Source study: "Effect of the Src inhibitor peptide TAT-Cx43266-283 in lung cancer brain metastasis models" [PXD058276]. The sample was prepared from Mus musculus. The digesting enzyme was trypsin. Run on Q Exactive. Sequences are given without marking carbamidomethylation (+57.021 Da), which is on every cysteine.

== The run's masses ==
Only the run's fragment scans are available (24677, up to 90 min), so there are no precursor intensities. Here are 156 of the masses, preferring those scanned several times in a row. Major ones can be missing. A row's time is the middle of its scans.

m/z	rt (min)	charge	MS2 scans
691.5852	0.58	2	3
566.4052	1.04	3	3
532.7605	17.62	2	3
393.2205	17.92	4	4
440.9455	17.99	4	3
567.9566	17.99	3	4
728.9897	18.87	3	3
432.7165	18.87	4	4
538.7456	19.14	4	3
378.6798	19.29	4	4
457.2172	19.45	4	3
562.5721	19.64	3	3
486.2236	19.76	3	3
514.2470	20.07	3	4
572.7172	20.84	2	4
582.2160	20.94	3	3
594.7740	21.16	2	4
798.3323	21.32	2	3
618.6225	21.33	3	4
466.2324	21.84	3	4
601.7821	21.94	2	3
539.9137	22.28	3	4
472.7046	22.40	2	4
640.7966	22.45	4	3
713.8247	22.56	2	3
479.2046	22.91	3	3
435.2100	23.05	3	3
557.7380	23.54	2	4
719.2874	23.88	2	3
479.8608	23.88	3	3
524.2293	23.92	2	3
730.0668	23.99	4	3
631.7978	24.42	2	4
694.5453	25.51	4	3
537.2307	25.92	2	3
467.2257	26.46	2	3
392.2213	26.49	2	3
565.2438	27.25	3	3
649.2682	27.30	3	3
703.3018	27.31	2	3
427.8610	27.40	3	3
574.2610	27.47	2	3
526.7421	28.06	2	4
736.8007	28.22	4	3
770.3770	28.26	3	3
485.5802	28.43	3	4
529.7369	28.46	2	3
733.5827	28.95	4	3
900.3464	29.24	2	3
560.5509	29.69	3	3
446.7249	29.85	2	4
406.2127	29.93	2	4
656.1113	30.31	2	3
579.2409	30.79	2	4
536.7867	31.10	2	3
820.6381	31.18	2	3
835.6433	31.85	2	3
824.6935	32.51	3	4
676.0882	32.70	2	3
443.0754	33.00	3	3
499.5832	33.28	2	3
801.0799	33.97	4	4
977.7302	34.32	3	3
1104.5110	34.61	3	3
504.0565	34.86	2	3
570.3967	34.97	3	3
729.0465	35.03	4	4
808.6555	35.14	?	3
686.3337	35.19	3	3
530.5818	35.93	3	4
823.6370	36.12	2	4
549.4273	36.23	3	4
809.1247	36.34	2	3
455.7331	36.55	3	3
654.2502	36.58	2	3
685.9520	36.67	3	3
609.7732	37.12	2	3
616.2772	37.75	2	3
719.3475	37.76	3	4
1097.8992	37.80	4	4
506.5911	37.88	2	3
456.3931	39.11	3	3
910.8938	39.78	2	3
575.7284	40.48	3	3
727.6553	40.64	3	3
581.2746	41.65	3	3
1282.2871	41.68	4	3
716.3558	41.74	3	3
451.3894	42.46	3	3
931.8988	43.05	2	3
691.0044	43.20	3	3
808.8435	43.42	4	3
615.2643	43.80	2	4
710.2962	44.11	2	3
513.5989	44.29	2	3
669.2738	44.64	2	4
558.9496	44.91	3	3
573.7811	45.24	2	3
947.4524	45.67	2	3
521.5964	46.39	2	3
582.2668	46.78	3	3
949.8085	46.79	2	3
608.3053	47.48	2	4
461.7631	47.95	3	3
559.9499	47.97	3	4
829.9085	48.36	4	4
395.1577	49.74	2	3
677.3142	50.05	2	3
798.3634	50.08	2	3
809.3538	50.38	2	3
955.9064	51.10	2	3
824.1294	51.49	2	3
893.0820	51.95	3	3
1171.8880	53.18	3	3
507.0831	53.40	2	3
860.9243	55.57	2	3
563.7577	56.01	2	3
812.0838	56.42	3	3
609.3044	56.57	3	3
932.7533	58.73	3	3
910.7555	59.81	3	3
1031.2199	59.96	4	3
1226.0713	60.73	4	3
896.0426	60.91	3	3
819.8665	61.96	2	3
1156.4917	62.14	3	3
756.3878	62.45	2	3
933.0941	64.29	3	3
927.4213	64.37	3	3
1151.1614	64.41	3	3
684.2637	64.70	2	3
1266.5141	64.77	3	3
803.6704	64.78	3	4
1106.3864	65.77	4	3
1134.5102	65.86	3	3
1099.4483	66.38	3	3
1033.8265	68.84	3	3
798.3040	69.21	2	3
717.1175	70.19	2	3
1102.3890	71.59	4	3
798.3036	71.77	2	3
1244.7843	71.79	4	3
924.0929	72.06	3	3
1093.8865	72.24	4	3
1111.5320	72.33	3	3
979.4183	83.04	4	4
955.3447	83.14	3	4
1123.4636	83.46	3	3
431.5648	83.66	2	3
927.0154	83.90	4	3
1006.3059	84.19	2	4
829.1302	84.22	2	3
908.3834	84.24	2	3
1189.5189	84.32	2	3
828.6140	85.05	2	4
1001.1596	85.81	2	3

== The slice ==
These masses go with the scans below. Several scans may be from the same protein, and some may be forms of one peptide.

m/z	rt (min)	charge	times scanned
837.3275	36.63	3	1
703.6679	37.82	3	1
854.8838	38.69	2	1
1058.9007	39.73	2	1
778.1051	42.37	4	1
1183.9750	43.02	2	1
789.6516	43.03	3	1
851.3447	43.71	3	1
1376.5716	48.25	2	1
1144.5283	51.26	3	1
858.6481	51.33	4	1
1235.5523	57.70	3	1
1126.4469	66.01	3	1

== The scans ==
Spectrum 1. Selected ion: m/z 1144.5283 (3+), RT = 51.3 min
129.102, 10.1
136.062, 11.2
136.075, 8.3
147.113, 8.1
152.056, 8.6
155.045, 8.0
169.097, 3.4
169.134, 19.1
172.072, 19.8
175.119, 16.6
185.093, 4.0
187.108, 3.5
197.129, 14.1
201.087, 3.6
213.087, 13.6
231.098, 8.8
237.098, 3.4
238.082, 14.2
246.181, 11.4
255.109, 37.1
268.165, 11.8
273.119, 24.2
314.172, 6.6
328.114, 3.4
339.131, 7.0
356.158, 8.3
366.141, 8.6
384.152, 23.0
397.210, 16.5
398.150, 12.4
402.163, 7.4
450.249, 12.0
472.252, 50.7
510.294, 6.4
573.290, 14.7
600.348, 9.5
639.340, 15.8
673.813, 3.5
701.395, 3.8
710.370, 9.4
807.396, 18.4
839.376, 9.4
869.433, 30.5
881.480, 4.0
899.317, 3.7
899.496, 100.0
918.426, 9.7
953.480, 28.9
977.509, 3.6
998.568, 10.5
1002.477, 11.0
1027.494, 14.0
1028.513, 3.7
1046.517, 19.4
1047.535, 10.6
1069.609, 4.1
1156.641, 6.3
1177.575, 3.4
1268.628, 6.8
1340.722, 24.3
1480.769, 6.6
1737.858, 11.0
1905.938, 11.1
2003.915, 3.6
Fragment annotation:
* 175.119 = y1
* 472.252 = y4
* 600.348 = y5
* 701.395 = y6
* 899.496 = y8
* 450.249 = y8++
* 998.568 = y9
* 1069.609 = y10
* 1156.641 = y11
* 1340.722 = y13
* 918.426 = y17++
* 2003.915 = y19
* 1002.477 = y19++
* 172.072 = b2
* 273.119 = b3
* 402.163 = b4
* 881.480 = y8-H2O
* 1480.769 = y15-H3PO4
* 1737.858 = y17-H3PO4
* 869.433 = y17-H3PO4++
* 1905.938 = y19-H3PO4
* 953.480 = y19-H3PO4++
* 1268.628 = y25-H3PO4++
* 155.045 = b2-NH3
* 255.109 = b3-H2O
* 384.152 = b4-H2O
* 169.097 = internal-PA
* 169.134 = internal-PV-CO
* 185.093 = internal-PS
* 197.129 = internal-PV
* 201.087 = internal-AE
* 213.087 = internal-DP
* 231.098 = internal-TE
* 268.165 = internal-PVA
* 314.172 = internal-AEL
* 397.210 = internal-EPVA
* 510.294 = internal-PVAEL
* 639.340 = internal-PVAELE
Best match: GNTEPVAELEATTDPAPCAS(ph)PSSAVPTTKPAER
Probability: 0.99
Alternative assignments: none
Source protein: Nuclear receptor corepressor 1 (Ncor1, Q60974)

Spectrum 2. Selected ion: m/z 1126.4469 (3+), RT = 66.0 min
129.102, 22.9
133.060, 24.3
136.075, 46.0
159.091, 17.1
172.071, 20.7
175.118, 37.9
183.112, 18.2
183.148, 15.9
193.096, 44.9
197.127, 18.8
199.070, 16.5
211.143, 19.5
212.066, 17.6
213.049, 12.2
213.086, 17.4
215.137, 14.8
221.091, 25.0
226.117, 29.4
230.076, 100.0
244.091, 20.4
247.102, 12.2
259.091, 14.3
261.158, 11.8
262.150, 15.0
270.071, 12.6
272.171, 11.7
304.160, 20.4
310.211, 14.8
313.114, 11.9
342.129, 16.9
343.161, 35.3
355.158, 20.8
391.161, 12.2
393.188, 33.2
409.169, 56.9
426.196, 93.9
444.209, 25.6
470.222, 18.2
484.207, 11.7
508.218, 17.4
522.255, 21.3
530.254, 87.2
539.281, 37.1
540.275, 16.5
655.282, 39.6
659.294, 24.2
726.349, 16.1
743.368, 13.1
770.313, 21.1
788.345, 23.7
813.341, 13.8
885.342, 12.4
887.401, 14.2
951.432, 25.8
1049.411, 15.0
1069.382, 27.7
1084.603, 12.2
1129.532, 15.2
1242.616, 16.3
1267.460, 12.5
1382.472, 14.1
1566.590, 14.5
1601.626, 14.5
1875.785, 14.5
Fragment annotation: -
Best match: no peptide assigned

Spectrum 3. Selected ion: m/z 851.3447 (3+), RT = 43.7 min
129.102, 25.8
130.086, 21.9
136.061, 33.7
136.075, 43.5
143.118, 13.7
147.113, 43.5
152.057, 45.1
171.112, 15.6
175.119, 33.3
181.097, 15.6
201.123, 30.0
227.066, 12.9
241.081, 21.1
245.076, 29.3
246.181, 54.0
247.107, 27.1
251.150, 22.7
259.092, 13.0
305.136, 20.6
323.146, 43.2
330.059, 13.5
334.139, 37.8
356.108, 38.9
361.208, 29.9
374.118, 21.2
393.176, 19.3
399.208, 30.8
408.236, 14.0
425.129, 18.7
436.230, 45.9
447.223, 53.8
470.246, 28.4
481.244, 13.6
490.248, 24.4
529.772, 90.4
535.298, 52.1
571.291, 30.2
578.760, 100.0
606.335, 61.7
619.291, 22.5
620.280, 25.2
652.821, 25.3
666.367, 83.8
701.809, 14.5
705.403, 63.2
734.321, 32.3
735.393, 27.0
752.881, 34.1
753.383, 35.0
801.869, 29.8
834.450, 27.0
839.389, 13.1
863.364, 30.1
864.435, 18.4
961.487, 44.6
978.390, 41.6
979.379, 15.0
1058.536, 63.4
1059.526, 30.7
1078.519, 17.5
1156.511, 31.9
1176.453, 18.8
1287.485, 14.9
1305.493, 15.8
Fragment annotation:
* 147.113 = y1
* 246.181 = y2
* 361.208 = y3
* 490.248 = y4
* 619.291 = y5
* 734.321 = y6
* 863.364 = y7
* 978.390 = y8
* 323.146 = b3
* 436.230 = b4
* 535.298 = b5
* 606.335 = b6
* 705.403 = b7
* 834.450 = b8
* 1078.519 = b10
* 129.102 = y1-H2O
* 130.086 = y1-NH3
* 1176.453 = y10-H3PO4
* 1305.493 = y11-H3PO4
* 305.136 = b3-H2O
* 408.236 = a4
* 356.108 = internal-EED-H2O
* 374.118 = internal-EED
Best match: GQHLVAVEEDAES(ph)EDEDEEDVK
Probability: 0.99
Alternative assignments: none
Source protein: Nucleophosmin (Npm1, Q61937)

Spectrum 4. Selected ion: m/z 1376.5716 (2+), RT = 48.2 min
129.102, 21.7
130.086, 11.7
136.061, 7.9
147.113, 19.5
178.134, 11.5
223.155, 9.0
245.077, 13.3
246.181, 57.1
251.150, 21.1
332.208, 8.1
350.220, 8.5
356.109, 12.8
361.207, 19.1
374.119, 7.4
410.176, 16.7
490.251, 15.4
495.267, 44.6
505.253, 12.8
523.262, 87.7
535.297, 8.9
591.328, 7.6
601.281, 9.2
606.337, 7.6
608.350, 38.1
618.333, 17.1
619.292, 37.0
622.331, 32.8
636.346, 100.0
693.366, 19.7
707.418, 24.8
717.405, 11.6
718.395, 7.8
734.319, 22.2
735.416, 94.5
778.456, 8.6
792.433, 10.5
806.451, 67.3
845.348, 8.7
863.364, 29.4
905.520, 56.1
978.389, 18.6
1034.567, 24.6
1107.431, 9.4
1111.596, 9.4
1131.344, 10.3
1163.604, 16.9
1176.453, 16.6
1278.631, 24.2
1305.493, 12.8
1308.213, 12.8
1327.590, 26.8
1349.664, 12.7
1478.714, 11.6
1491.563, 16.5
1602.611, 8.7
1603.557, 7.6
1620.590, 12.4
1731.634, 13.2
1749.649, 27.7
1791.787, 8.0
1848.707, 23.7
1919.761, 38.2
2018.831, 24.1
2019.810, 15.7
Compared with scan 3, this peptide measures about 200.12 Da heavier. Recurring here: scan 3's y1, y2, y3, y4, y5, y6, y7 and y8. Moved by the same mass: that scan's b3 to 523.262 (b5 here), b4 to 636.346 (b6 here), b5 to 735.416 (b7 here), b6 to 806.451 (b8 here), b7 to 905.520 (b9 here).
Fragment annotation:
* 147.113 = y1
* 246.181 = y2
* 361.207 = y3
* 490.251 = y4
* 619.292 = y5
* 734.319 = y6
* 863.364 = y7
* 978.389 = y8
* 1107.431 = y9
* 523.262 = b5
* 636.346 = b6
* 735.416 = b7
* 806.451 = b8
* 905.520 = b9
* 1034.567 = b10
* 1163.604 = b11
* 1278.631 = b12
* 1349.664 = b13
* 1478.714 = b14
* 2018.831 = b18
* 129.102 = y1-H2O
* 130.086 = y1-NH3
* 601.281 = y5-H2O
* 845.348 = y7-H2O
* 1176.453 = y10-H3PO4
* 1305.493 = y11-H3PO4
* 1491.563 = y13-H3PO4
* 1620.590 = y14-H3PO4
* 1749.649 = y15-H3PO4
* 1848.707 = y16-H3PO4
* 1919.761 = y17-H3PO4
* 505.253 = b5-H2O
* 618.333 = b6-H2O
* 717.405 = b7-H2O
* 1791.787 = b17-H3PO4
* 495.267 = a5
* 608.350 = a6
* 707.418 = a7
* 778.456 = a8
* 1327.590 = parent-H3PO4++
* 223.155 = internal-HL-CO
* 245.077 = internal-ED
* 251.150 = internal-HL
* 350.220 = internal-HLV
* 356.109 = internal-EED-H2O
* 374.119 = internal-EED
* 410.176 = internal-SGQH
Best match: ISGQHLVAVEEDAES(ph)EDEDEEDVK
Probability: 0.99
Alternative assignments: none
Source protein: Nucleophosmin (Npm1, Q61937)

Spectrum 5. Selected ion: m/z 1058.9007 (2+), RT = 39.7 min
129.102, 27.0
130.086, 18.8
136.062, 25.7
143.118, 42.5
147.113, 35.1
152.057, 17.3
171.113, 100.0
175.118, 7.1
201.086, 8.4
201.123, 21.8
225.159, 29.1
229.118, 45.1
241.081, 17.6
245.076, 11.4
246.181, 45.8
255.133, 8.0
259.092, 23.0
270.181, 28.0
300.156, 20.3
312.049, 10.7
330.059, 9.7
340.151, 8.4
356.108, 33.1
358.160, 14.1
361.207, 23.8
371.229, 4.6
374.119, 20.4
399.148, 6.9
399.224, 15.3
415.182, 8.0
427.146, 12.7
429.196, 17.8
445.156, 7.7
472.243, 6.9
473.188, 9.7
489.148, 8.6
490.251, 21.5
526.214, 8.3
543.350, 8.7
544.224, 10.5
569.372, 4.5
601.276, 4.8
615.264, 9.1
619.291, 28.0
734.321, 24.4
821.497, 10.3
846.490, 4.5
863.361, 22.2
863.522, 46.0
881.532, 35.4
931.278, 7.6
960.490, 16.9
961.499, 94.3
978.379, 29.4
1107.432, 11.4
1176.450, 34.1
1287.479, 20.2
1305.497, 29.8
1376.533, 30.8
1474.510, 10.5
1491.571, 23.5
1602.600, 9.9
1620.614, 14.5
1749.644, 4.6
Compared with scan 3, the neutral mass is about 435.23 Da lighter. Shared peaks include scan 3's y1, y2, y3, y4, y5, y6, y7 and y8. Shifted by that mass: scan 3's b6 to 171.113 (b2 here), b7 to 270.181 (b3 here), b8 to 399.224 (b4 here).
Fragment annotation:
* 147.113 = y1
* 246.181 = y2
* 361.207 = y3
* 490.251 = y4
* 619.291 = y5
* 734.321 = y6
* 863.361 = y7
* 978.379 = y8
* 1107.432 = y9
* 1474.510 = y12
* 171.113 = b2
* 270.181 = b3
* 399.224 = b4
* 129.102 = y1-H2O
* 130.086 = y1-NH3
* 472.243 = y4-H2O
* 601.276 = y5-H2O
* 1176.450 = y10-H3PO4
* 1305.497 = y11-H3PO4
* 1376.533 = y12-H3PO4
* 1491.571 = y13-H3PO4
* 1620.614 = y14-H3PO4
* 1749.644 = y15-H3PO4
* 143.118 = a2
* 371.229 = a4
* 201.086 = internal-AE
* 201.123 = internal-VE-CO
* 229.118 = internal-VE
* 241.081 = internal-EE-H2O
* 245.076 = internal-ED
* 259.092 = internal-EE
* 300.156 = internal-AVE
* 340.151 = internal-VEE-H2O
* 356.108 = internal-EED-H2O
* 358.160 = internal-VEE
* 374.119 = internal-EED
* 429.196 = internal-AVEE
* 445.156 = internal-EEDA
* 473.188 = internal-VEED
* 489.148 = internal-EDED
Best match: VAVEEDAES(ph)EDEDEEDVK
Probability: 0.99
Alternative assignments: none
Source protein: Nucleophosmin (Npm1, Q61937)

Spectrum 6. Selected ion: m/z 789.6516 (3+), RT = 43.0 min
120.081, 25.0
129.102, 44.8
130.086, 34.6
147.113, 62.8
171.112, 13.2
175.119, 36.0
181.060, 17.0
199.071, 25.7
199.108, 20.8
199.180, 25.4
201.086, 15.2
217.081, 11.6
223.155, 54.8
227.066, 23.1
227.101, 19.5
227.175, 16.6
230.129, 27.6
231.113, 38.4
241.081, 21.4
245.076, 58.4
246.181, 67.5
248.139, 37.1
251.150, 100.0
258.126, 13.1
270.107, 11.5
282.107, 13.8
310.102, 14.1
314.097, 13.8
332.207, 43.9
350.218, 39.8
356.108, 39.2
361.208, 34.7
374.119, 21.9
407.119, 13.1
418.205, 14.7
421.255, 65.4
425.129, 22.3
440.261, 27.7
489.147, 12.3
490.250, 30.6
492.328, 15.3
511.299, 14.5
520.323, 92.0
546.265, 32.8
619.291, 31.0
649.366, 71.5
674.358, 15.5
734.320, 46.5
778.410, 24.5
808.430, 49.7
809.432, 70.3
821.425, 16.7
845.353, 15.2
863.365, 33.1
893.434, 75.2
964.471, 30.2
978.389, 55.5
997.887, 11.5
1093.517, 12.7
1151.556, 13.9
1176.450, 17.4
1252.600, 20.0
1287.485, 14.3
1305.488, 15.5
Against scan 3, the neutral mass is about 185.08 Da lighter. Recurring here: scan 3's y1, y2, y3, y4, y5, y6, y7 and y8. Shifted by that mass: that scan's b4 to 251.150 (b2 here), b5 to 350.218 (b3 here), b6 to 421.255 (b4 here), b7 to 520.323 (b5 here), b8 to 649.366 (b6 here).
Fragment annotation:
* 147.113 = y1
* 246.181 = y2
* 361.208 = y3
* 490.250 = y4
* 619.291 = y5
* 734.320 = y6
* 863.365 = y7
* 978.389 = y8
* 251.150 = b2
* 350.218 = b3
* 421.255 = b4
* 520.323 = b5
* 649.366 = b6
* 778.410 = b7
* 893.434 = b8
* 964.471 = b9
* 1093.517 = b10
* 129.102 = y1-H2O
* 130.086 = y1-NH3
* 845.353 = y7-H2O
* 1176.450 = y10-H3PO4
* 1305.488 = y11-H3PO4
* 332.207 = b3-H2O
* 223.155 = a2
* 492.328 = a5
* 171.112 = internal-VA
* 201.086 = internal-AE
* 217.081 = internal-ED-CO
* 227.066 = internal-ED-H2O
* 245.076 = internal-ED
* 356.108 = internal-EED-H2O
* 374.119 = internal-EED
* 489.147 = internal-EDED
Best match: HLVAVEEDAES(ph)EDEDEEDVK
Probability: 0.99
Alternative assignments: none
Source protein: Nucleophosmin (Npm1, Q61937)

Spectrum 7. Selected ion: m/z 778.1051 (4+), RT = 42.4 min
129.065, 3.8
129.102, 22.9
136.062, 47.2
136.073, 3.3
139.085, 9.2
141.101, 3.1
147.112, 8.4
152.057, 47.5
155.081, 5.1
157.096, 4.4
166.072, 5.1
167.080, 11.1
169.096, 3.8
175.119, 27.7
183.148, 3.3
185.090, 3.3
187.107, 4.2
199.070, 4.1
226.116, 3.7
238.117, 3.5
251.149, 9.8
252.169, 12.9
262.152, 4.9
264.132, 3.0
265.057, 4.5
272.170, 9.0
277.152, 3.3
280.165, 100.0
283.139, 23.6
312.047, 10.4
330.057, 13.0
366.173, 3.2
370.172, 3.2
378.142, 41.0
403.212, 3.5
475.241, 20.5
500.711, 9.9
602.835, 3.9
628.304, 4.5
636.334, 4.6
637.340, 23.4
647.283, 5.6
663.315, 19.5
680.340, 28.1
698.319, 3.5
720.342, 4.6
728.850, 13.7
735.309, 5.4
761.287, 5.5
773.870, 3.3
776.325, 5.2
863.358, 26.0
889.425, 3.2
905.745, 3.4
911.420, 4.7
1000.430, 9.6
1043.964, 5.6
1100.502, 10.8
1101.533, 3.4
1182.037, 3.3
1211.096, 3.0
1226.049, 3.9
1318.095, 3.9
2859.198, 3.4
Fragment annotation:
* 175.119 = y1
* 475.241 = y3
* 647.283 = y5
* 776.325 = y6
* 863.358 = y7
* 1000.430 = y8
* 500.711 = y8++
* 1043.964 = y19++
* 1100.502 = y20++
* 1182.037 = y21++
* 911.420 = y25+++
* 265.057 = b2
* 378.142 = b3
* 1318.095 = b25++
* 167.080 = b2-H3PO4
* 280.165 = b3-H3PO4
* 155.081 = internal-PG
* 157.096 = internal-PS-CO
* 169.096 = internal-SV-H2O
* 185.090 = internal-PS
* 187.107 = internal-SV
* 277.152 = internal-YL
* 283.139 = internal-PGQ
* 370.172 = internal-PGQS
* 136.073 = Imm-Y
Best match: S(ph)PIPGQSYLGTERPSSVSSVHSEGDYHR
Probability: 0.90
Alternative assignments: none
Source protein: Nuclear receptor corepressor 1 (Ncor1, Q60974)

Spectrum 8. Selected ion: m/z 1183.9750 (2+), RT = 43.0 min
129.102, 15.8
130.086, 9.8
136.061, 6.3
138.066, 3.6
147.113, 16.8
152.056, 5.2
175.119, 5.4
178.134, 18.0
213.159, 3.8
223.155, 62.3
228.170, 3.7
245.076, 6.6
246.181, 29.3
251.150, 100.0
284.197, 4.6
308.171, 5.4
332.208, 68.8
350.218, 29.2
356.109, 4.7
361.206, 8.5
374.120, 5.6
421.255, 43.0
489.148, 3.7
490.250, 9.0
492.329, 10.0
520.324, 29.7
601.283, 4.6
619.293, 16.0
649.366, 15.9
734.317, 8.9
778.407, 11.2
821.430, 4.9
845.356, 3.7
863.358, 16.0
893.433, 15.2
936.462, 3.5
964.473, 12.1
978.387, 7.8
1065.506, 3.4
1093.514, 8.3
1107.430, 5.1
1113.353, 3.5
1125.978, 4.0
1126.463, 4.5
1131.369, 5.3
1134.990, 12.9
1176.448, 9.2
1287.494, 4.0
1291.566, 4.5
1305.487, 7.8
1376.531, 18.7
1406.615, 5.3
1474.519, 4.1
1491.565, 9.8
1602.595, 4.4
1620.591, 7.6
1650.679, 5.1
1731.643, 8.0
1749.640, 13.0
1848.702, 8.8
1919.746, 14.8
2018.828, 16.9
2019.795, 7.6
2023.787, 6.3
The same neutral mass as scan 6, at another charge and at about the same time. Shared peaks include scan 6's y1, y2, y3, y4, y5, y6, y7 and y8.
Fragment annotation:
* 147.113 = y1
* 246.181 = y2
* 361.206 = y3
* 490.250 = y4
* 619.293 = y5
* 734.317 = y6
* 863.358 = y7
* 978.387 = y8
* 1107.430 = y9
* 1474.519 = y12
* 251.150 = b2
* 350.218 = b3
* 421.255 = b4
* 520.324 = b5
* 649.366 = b6
* 778.407 = b7
* 893.433 = b8
* 964.473 = b9
* 1093.514 = b10
* 129.102 = y1-H2O
* 130.086 = y1-NH3
* 228.170 = y2-H2O
* 601.283 = y5-H2O
* 845.356 = y7-H2O
* 1176.448 = y10-H3PO4
* 1305.487 = y11-H3PO4
* 1376.531 = y12-H3PO4
* 1491.565 = y13-H3PO4
* 1620.591 = y14-H3PO4
* 1749.640 = y15-H3PO4
* 1848.702 = y16-H3PO4
* 1919.746 = y17-H3PO4
* 2018.828 = y18-H3PO4
* 332.208 = b3-H2O
* 1291.566 = b12-H3PO4
* 1406.615 = b13-H3PO4
* 1650.679 = b15-H3PO4
* 2023.787 = b18-H3PO4
* 223.155 = a2
* 492.329 = a5
* 1134.990 = parent-H3PO4++
* 213.159 = internal-LV
* 245.076 = internal-ED
* 284.197 = internal-LVA
* 356.109 = internal-EED-H2O
* 374.120 = internal-EED
* 489.148 = internal-EDED
Best match: HLVAVEEDAES(ph)EDEDEEDVK
Probability: 0.99
Alternative assignments: none
Source protein: Nucleophosmin (Npm1, Q61937)

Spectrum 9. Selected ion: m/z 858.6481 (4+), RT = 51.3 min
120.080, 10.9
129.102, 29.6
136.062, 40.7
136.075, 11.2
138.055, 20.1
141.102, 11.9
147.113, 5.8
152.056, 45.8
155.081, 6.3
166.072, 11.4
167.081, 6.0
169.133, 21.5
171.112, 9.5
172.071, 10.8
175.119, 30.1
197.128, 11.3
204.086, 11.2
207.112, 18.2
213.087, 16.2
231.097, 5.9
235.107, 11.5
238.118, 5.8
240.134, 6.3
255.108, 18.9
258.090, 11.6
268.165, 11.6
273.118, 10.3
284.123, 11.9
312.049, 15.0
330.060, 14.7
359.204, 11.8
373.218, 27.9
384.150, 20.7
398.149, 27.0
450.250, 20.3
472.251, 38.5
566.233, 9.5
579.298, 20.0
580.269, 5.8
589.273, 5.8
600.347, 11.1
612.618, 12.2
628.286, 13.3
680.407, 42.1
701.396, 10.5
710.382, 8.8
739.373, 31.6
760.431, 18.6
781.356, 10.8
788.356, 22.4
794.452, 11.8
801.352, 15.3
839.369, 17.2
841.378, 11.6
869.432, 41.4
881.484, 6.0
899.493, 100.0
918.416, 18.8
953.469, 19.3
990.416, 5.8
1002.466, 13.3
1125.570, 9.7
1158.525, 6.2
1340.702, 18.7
Same neutral mass as scan 1, in a different charge state and at about the same time. Shared peaks include that scan's y4, y5, y6, y8, y8++, y13, y17++ and y19++.
Fragment annotation:
* 175.119 = y1
* 472.251 = y4
* 600.347 = y5
* 701.396 = y6
* 899.493 = y8
* 450.250 = y8++
* 1340.702 = y13
* 580.269 = y16+++
* 918.416 = y17++
* 612.618 = y17+++
* 1002.466 = y19++
* 172.071 = b2
* 273.118 = b3
* 881.484 = y8-H2O
* 781.356 = y15-NH3++
* 869.432 = y17-H3PO4++
* 953.469 = y19-H3PO4++
* 255.108 = b3-H2O
* 384.150 = b4-H2O
* 268.165 = internal-PVA
* 284.123 = internal-DPA
Best match: GNTEPVAELEATTDPAPCAS(ph)PSSAVPTTKPAER
Probability: 0.85
Alternative assignments: none
Source protein: Nuclear receptor corepressor 1 (Ncor1, Q60974)

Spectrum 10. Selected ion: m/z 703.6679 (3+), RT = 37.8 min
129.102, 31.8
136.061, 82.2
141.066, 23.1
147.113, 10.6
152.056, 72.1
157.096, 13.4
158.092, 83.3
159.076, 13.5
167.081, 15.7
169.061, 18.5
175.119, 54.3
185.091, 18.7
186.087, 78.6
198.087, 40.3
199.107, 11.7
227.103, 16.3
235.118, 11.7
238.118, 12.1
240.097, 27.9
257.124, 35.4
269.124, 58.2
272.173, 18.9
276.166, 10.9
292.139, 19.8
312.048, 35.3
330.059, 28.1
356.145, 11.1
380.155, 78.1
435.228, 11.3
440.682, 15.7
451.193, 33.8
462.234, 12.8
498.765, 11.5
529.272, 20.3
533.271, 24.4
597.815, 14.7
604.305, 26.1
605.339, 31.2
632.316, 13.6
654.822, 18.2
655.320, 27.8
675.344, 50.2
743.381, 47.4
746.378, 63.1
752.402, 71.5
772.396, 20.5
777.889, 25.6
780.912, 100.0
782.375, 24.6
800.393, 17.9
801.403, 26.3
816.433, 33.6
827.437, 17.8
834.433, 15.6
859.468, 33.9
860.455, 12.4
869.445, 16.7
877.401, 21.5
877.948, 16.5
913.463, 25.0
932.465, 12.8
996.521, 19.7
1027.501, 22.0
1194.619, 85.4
Fragment annotation:
* 175.119 = y1
* 462.234 = y4
* 533.271 = y5
* 604.305 = y6
* 675.344 = y7
* 746.378 = y8
* 859.468 = y9
* 996.521 = y10
* 498.765 = y10++
* 1194.619 = y12
* 597.815 = y12++
* 743.381 = y15++
* 186.087 = b2
* 257.124 = b3
* 777.889 = y16-H3PO4++
* 834.433 = y17-H3PO4++
* 877.948 = y18-H3PO4++
* 913.463 = y19-H3PO4++
* 169.061 = b2-NH3
* 240.097 = b3-NH3
* 158.092 = a2
* 292.139 = internal-PGH
Best match: NAASLS(ph)PGHPTHLAAAASAER
Probability: 0.99
Alternative assignments: none
Source protein: Nuclear receptor corepressor 1 (Ncor1, Q60974)

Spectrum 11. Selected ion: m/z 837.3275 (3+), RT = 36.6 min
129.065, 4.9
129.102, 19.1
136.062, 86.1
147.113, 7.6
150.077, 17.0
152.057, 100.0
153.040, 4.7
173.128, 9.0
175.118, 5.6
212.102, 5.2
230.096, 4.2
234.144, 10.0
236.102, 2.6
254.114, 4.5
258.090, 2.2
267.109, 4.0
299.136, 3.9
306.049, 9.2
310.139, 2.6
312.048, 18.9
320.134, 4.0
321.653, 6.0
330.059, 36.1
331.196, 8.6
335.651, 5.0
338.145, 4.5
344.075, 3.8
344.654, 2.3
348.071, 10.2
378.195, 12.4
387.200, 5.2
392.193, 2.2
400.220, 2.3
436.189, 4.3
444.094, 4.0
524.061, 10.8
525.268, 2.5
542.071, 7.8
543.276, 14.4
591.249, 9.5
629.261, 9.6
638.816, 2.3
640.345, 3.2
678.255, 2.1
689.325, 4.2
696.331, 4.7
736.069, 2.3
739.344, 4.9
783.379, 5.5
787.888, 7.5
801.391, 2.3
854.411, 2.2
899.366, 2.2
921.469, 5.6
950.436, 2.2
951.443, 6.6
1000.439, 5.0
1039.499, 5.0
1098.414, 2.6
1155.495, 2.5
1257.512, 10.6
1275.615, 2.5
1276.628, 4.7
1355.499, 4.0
Fragment annotation:
* 147.113 = y1
* 234.144 = y2
* 331.196 = y3
* 1098.414 = y10
* 1355.499 = y12
* 678.255 = y12++
* 267.109 = b2
* 338.145 = b3
* 899.366 = b8
* 1155.495 = b11
* 129.102 = y1-H2O
* 400.220 = y4-H3PO4
* 1000.439 = y10-H3PO4
* 1257.512 = y12-H3PO4
* 629.261 = y12-H3PO4++
* 320.134 = b3-H2O
* 591.249 = b6-H3PO4
* 344.654 = b7-H3PO4++
* 801.391 = b8-H3PO4
Best match: HEAPSS(ph)PLAGQPCGDDQNAS(ph)PSK
Probability: 0.70
Alternative assignments: HEAPS(ph)SPLAGQPCGDDQNAS(ph)PSK, probability 0.30
Same sequence; the site is what is uncertain.
Source protein: a variant or close relative of Nuclear receptor corepressor 1 (Ncor1, Q60974)

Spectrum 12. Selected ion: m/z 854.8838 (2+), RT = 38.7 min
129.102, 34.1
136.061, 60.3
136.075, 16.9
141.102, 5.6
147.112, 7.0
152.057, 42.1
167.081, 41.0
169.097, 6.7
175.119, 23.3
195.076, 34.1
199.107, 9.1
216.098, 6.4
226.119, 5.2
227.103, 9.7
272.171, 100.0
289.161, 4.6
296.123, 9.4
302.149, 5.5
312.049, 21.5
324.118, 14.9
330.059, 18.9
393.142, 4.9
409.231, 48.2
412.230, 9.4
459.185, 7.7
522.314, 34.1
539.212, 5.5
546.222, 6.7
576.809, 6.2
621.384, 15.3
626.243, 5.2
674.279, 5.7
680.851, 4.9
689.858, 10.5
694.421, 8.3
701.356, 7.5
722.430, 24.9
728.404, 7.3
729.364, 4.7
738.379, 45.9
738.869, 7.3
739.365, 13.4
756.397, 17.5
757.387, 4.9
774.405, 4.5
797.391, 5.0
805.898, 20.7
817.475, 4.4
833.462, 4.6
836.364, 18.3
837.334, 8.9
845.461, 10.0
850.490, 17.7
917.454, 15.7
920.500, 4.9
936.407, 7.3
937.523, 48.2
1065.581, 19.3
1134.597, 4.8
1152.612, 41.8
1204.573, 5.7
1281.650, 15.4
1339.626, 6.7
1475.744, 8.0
Fragment annotation:
* 175.119 = y1
* 272.171 = y2
* 409.231 = y3
* 522.314 = y4
* 621.384 = y5
* 722.430 = y6
* 850.490 = y7
* 937.523 = y8
* 1065.581 = y9
* 1152.612 = y10
* 576.809 = y10++
* 1281.650 = y11
* 689.858 = y12++
* 833.462 = y7-NH3
* 920.500 = y8-NH3
* 1134.597 = y10-H2O
* 680.851 = y12-H2O++
* 459.185 = b4-H3PO4
* 546.222 = b5-H3PO4
* 674.279 = b6-H3PO4
* 1339.626 = b12-H3PO4
* 805.898 = parent-H3PO4++
* 199.107 = internal-PE-CO
* 216.098 = internal-SQ
* 227.103 = internal-PE
* 136.075 = Imm-Y
Best match: YS(ph)PESQSQTVLHPR
Probability: 0.99
Alternative assignments: none
Source protein: Nuclear receptor corepressor 1 (Ncor1, Q60974)

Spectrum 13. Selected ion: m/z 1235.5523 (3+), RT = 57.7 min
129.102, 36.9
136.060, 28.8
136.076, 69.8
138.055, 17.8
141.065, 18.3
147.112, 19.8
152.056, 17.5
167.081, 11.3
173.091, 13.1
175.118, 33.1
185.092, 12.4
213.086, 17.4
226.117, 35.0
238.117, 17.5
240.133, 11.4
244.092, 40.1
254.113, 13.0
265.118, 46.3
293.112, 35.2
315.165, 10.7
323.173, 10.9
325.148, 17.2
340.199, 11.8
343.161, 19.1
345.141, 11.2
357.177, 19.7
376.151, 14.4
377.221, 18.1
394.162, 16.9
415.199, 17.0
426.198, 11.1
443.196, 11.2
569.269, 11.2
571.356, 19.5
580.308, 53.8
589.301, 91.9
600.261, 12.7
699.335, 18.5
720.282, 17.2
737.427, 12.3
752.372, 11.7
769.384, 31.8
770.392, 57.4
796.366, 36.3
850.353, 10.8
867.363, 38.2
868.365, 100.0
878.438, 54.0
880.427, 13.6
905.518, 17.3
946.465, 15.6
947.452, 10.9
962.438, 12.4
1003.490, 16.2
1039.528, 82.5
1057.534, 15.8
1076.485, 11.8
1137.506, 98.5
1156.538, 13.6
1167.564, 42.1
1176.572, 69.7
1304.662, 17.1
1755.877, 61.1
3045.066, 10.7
Fragment annotation:
* 147.112 = y1
* 377.221 = y3
* 589.301 = y5
* 880.427 = y7
* 1176.572 = y10
* 1304.662 = y11
* 1755.877 = y15
* 878.438 = y15++
* 293.112 = b2
* 394.162 = b3
* 129.102 = y1-H2O
* 238.117 = y4-NH3++
* 376.151 = b3-H2O
* 720.282 = b7-H2O
* 265.118 = a2
* 323.173 = internal-PPQ
* 345.141 = internal-ASDA
* 443.196 = internal-PDMV
* 580.308 = internal-PPQEK
* 136.076 = Imm-Y
Best match: YETASDAIEVIS(ph)PASS(ph)PAPPQEKPQAYQPDMVK
Probability: 0.40
Alternative assignments: YETASDAIEVIS(ph)PAS(ph)SPAPPQEKPQAYQPDMVK, probability 0.15; YETAS(ph)DAIEVISPASS(ph)PAPPQEKPQAYQPDMVK, probability 0.15; YETASDAIEVISPAS(ph)S(ph)PAPPQEKPQAYQPDMVK, probability 0.10
Same sequence; the site is what is uncertain.
Source protein: Nuclear receptor corepressor 1 (Ncor1, Q60974)

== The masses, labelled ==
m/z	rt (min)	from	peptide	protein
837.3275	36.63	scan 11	HEAPSS(ph)PLAGQPCGDDQNAS(ph)PSK (site uncertain)	a variant or close relative of Ncor1
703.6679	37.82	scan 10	NAASLS(ph)PGHPTHLAAAASAER	Ncor1
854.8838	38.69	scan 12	YS(ph)PESQSQTVLHPR	Ncor1
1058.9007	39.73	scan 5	VAVEEDAES(ph)EDEDEEDVK	Npm1
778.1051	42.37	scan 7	S(ph)PIPGQSYLGTERPSSVSSVHSEGDYHR	Ncor1
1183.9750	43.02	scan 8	HLVAVEEDAES(ph)EDEDEEDVK	Npm1
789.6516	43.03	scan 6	HLVAVEEDAES(ph)EDEDEEDVK	Npm1
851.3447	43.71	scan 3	GQHLVAVEEDAES(ph)EDEDEEDVK	Npm1
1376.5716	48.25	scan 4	ISGQHLVAVEEDAES(ph)EDEDEEDVK	Npm1
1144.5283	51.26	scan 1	GNTEPVAELEATTDPAPCAS(ph)PSSAVPTTKPAER	Ncor1
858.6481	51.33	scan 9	GNTEPVAELEATTDPAPCAS(ph)PSSAVPTTKPAER	Ncor1
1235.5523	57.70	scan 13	YETASDAIEVIS(ph)PASS(ph)PAPPQEKPQAYQPDMVK (site uncertain)	Ncor1
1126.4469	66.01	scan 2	no label	-

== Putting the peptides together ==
- Scans 1, 7, 9, 10, 11, 12 and 13: 6 peptides of Nuclear receptor corepressor 1 (Ncor1, Q60974) or of its close relatives.
- Scans 3, 4, 5, 6 and 8: 4 peptides of Nucleophosmin (Npm1, Q61937). These scans cover residues 111-134 of its 292 residues.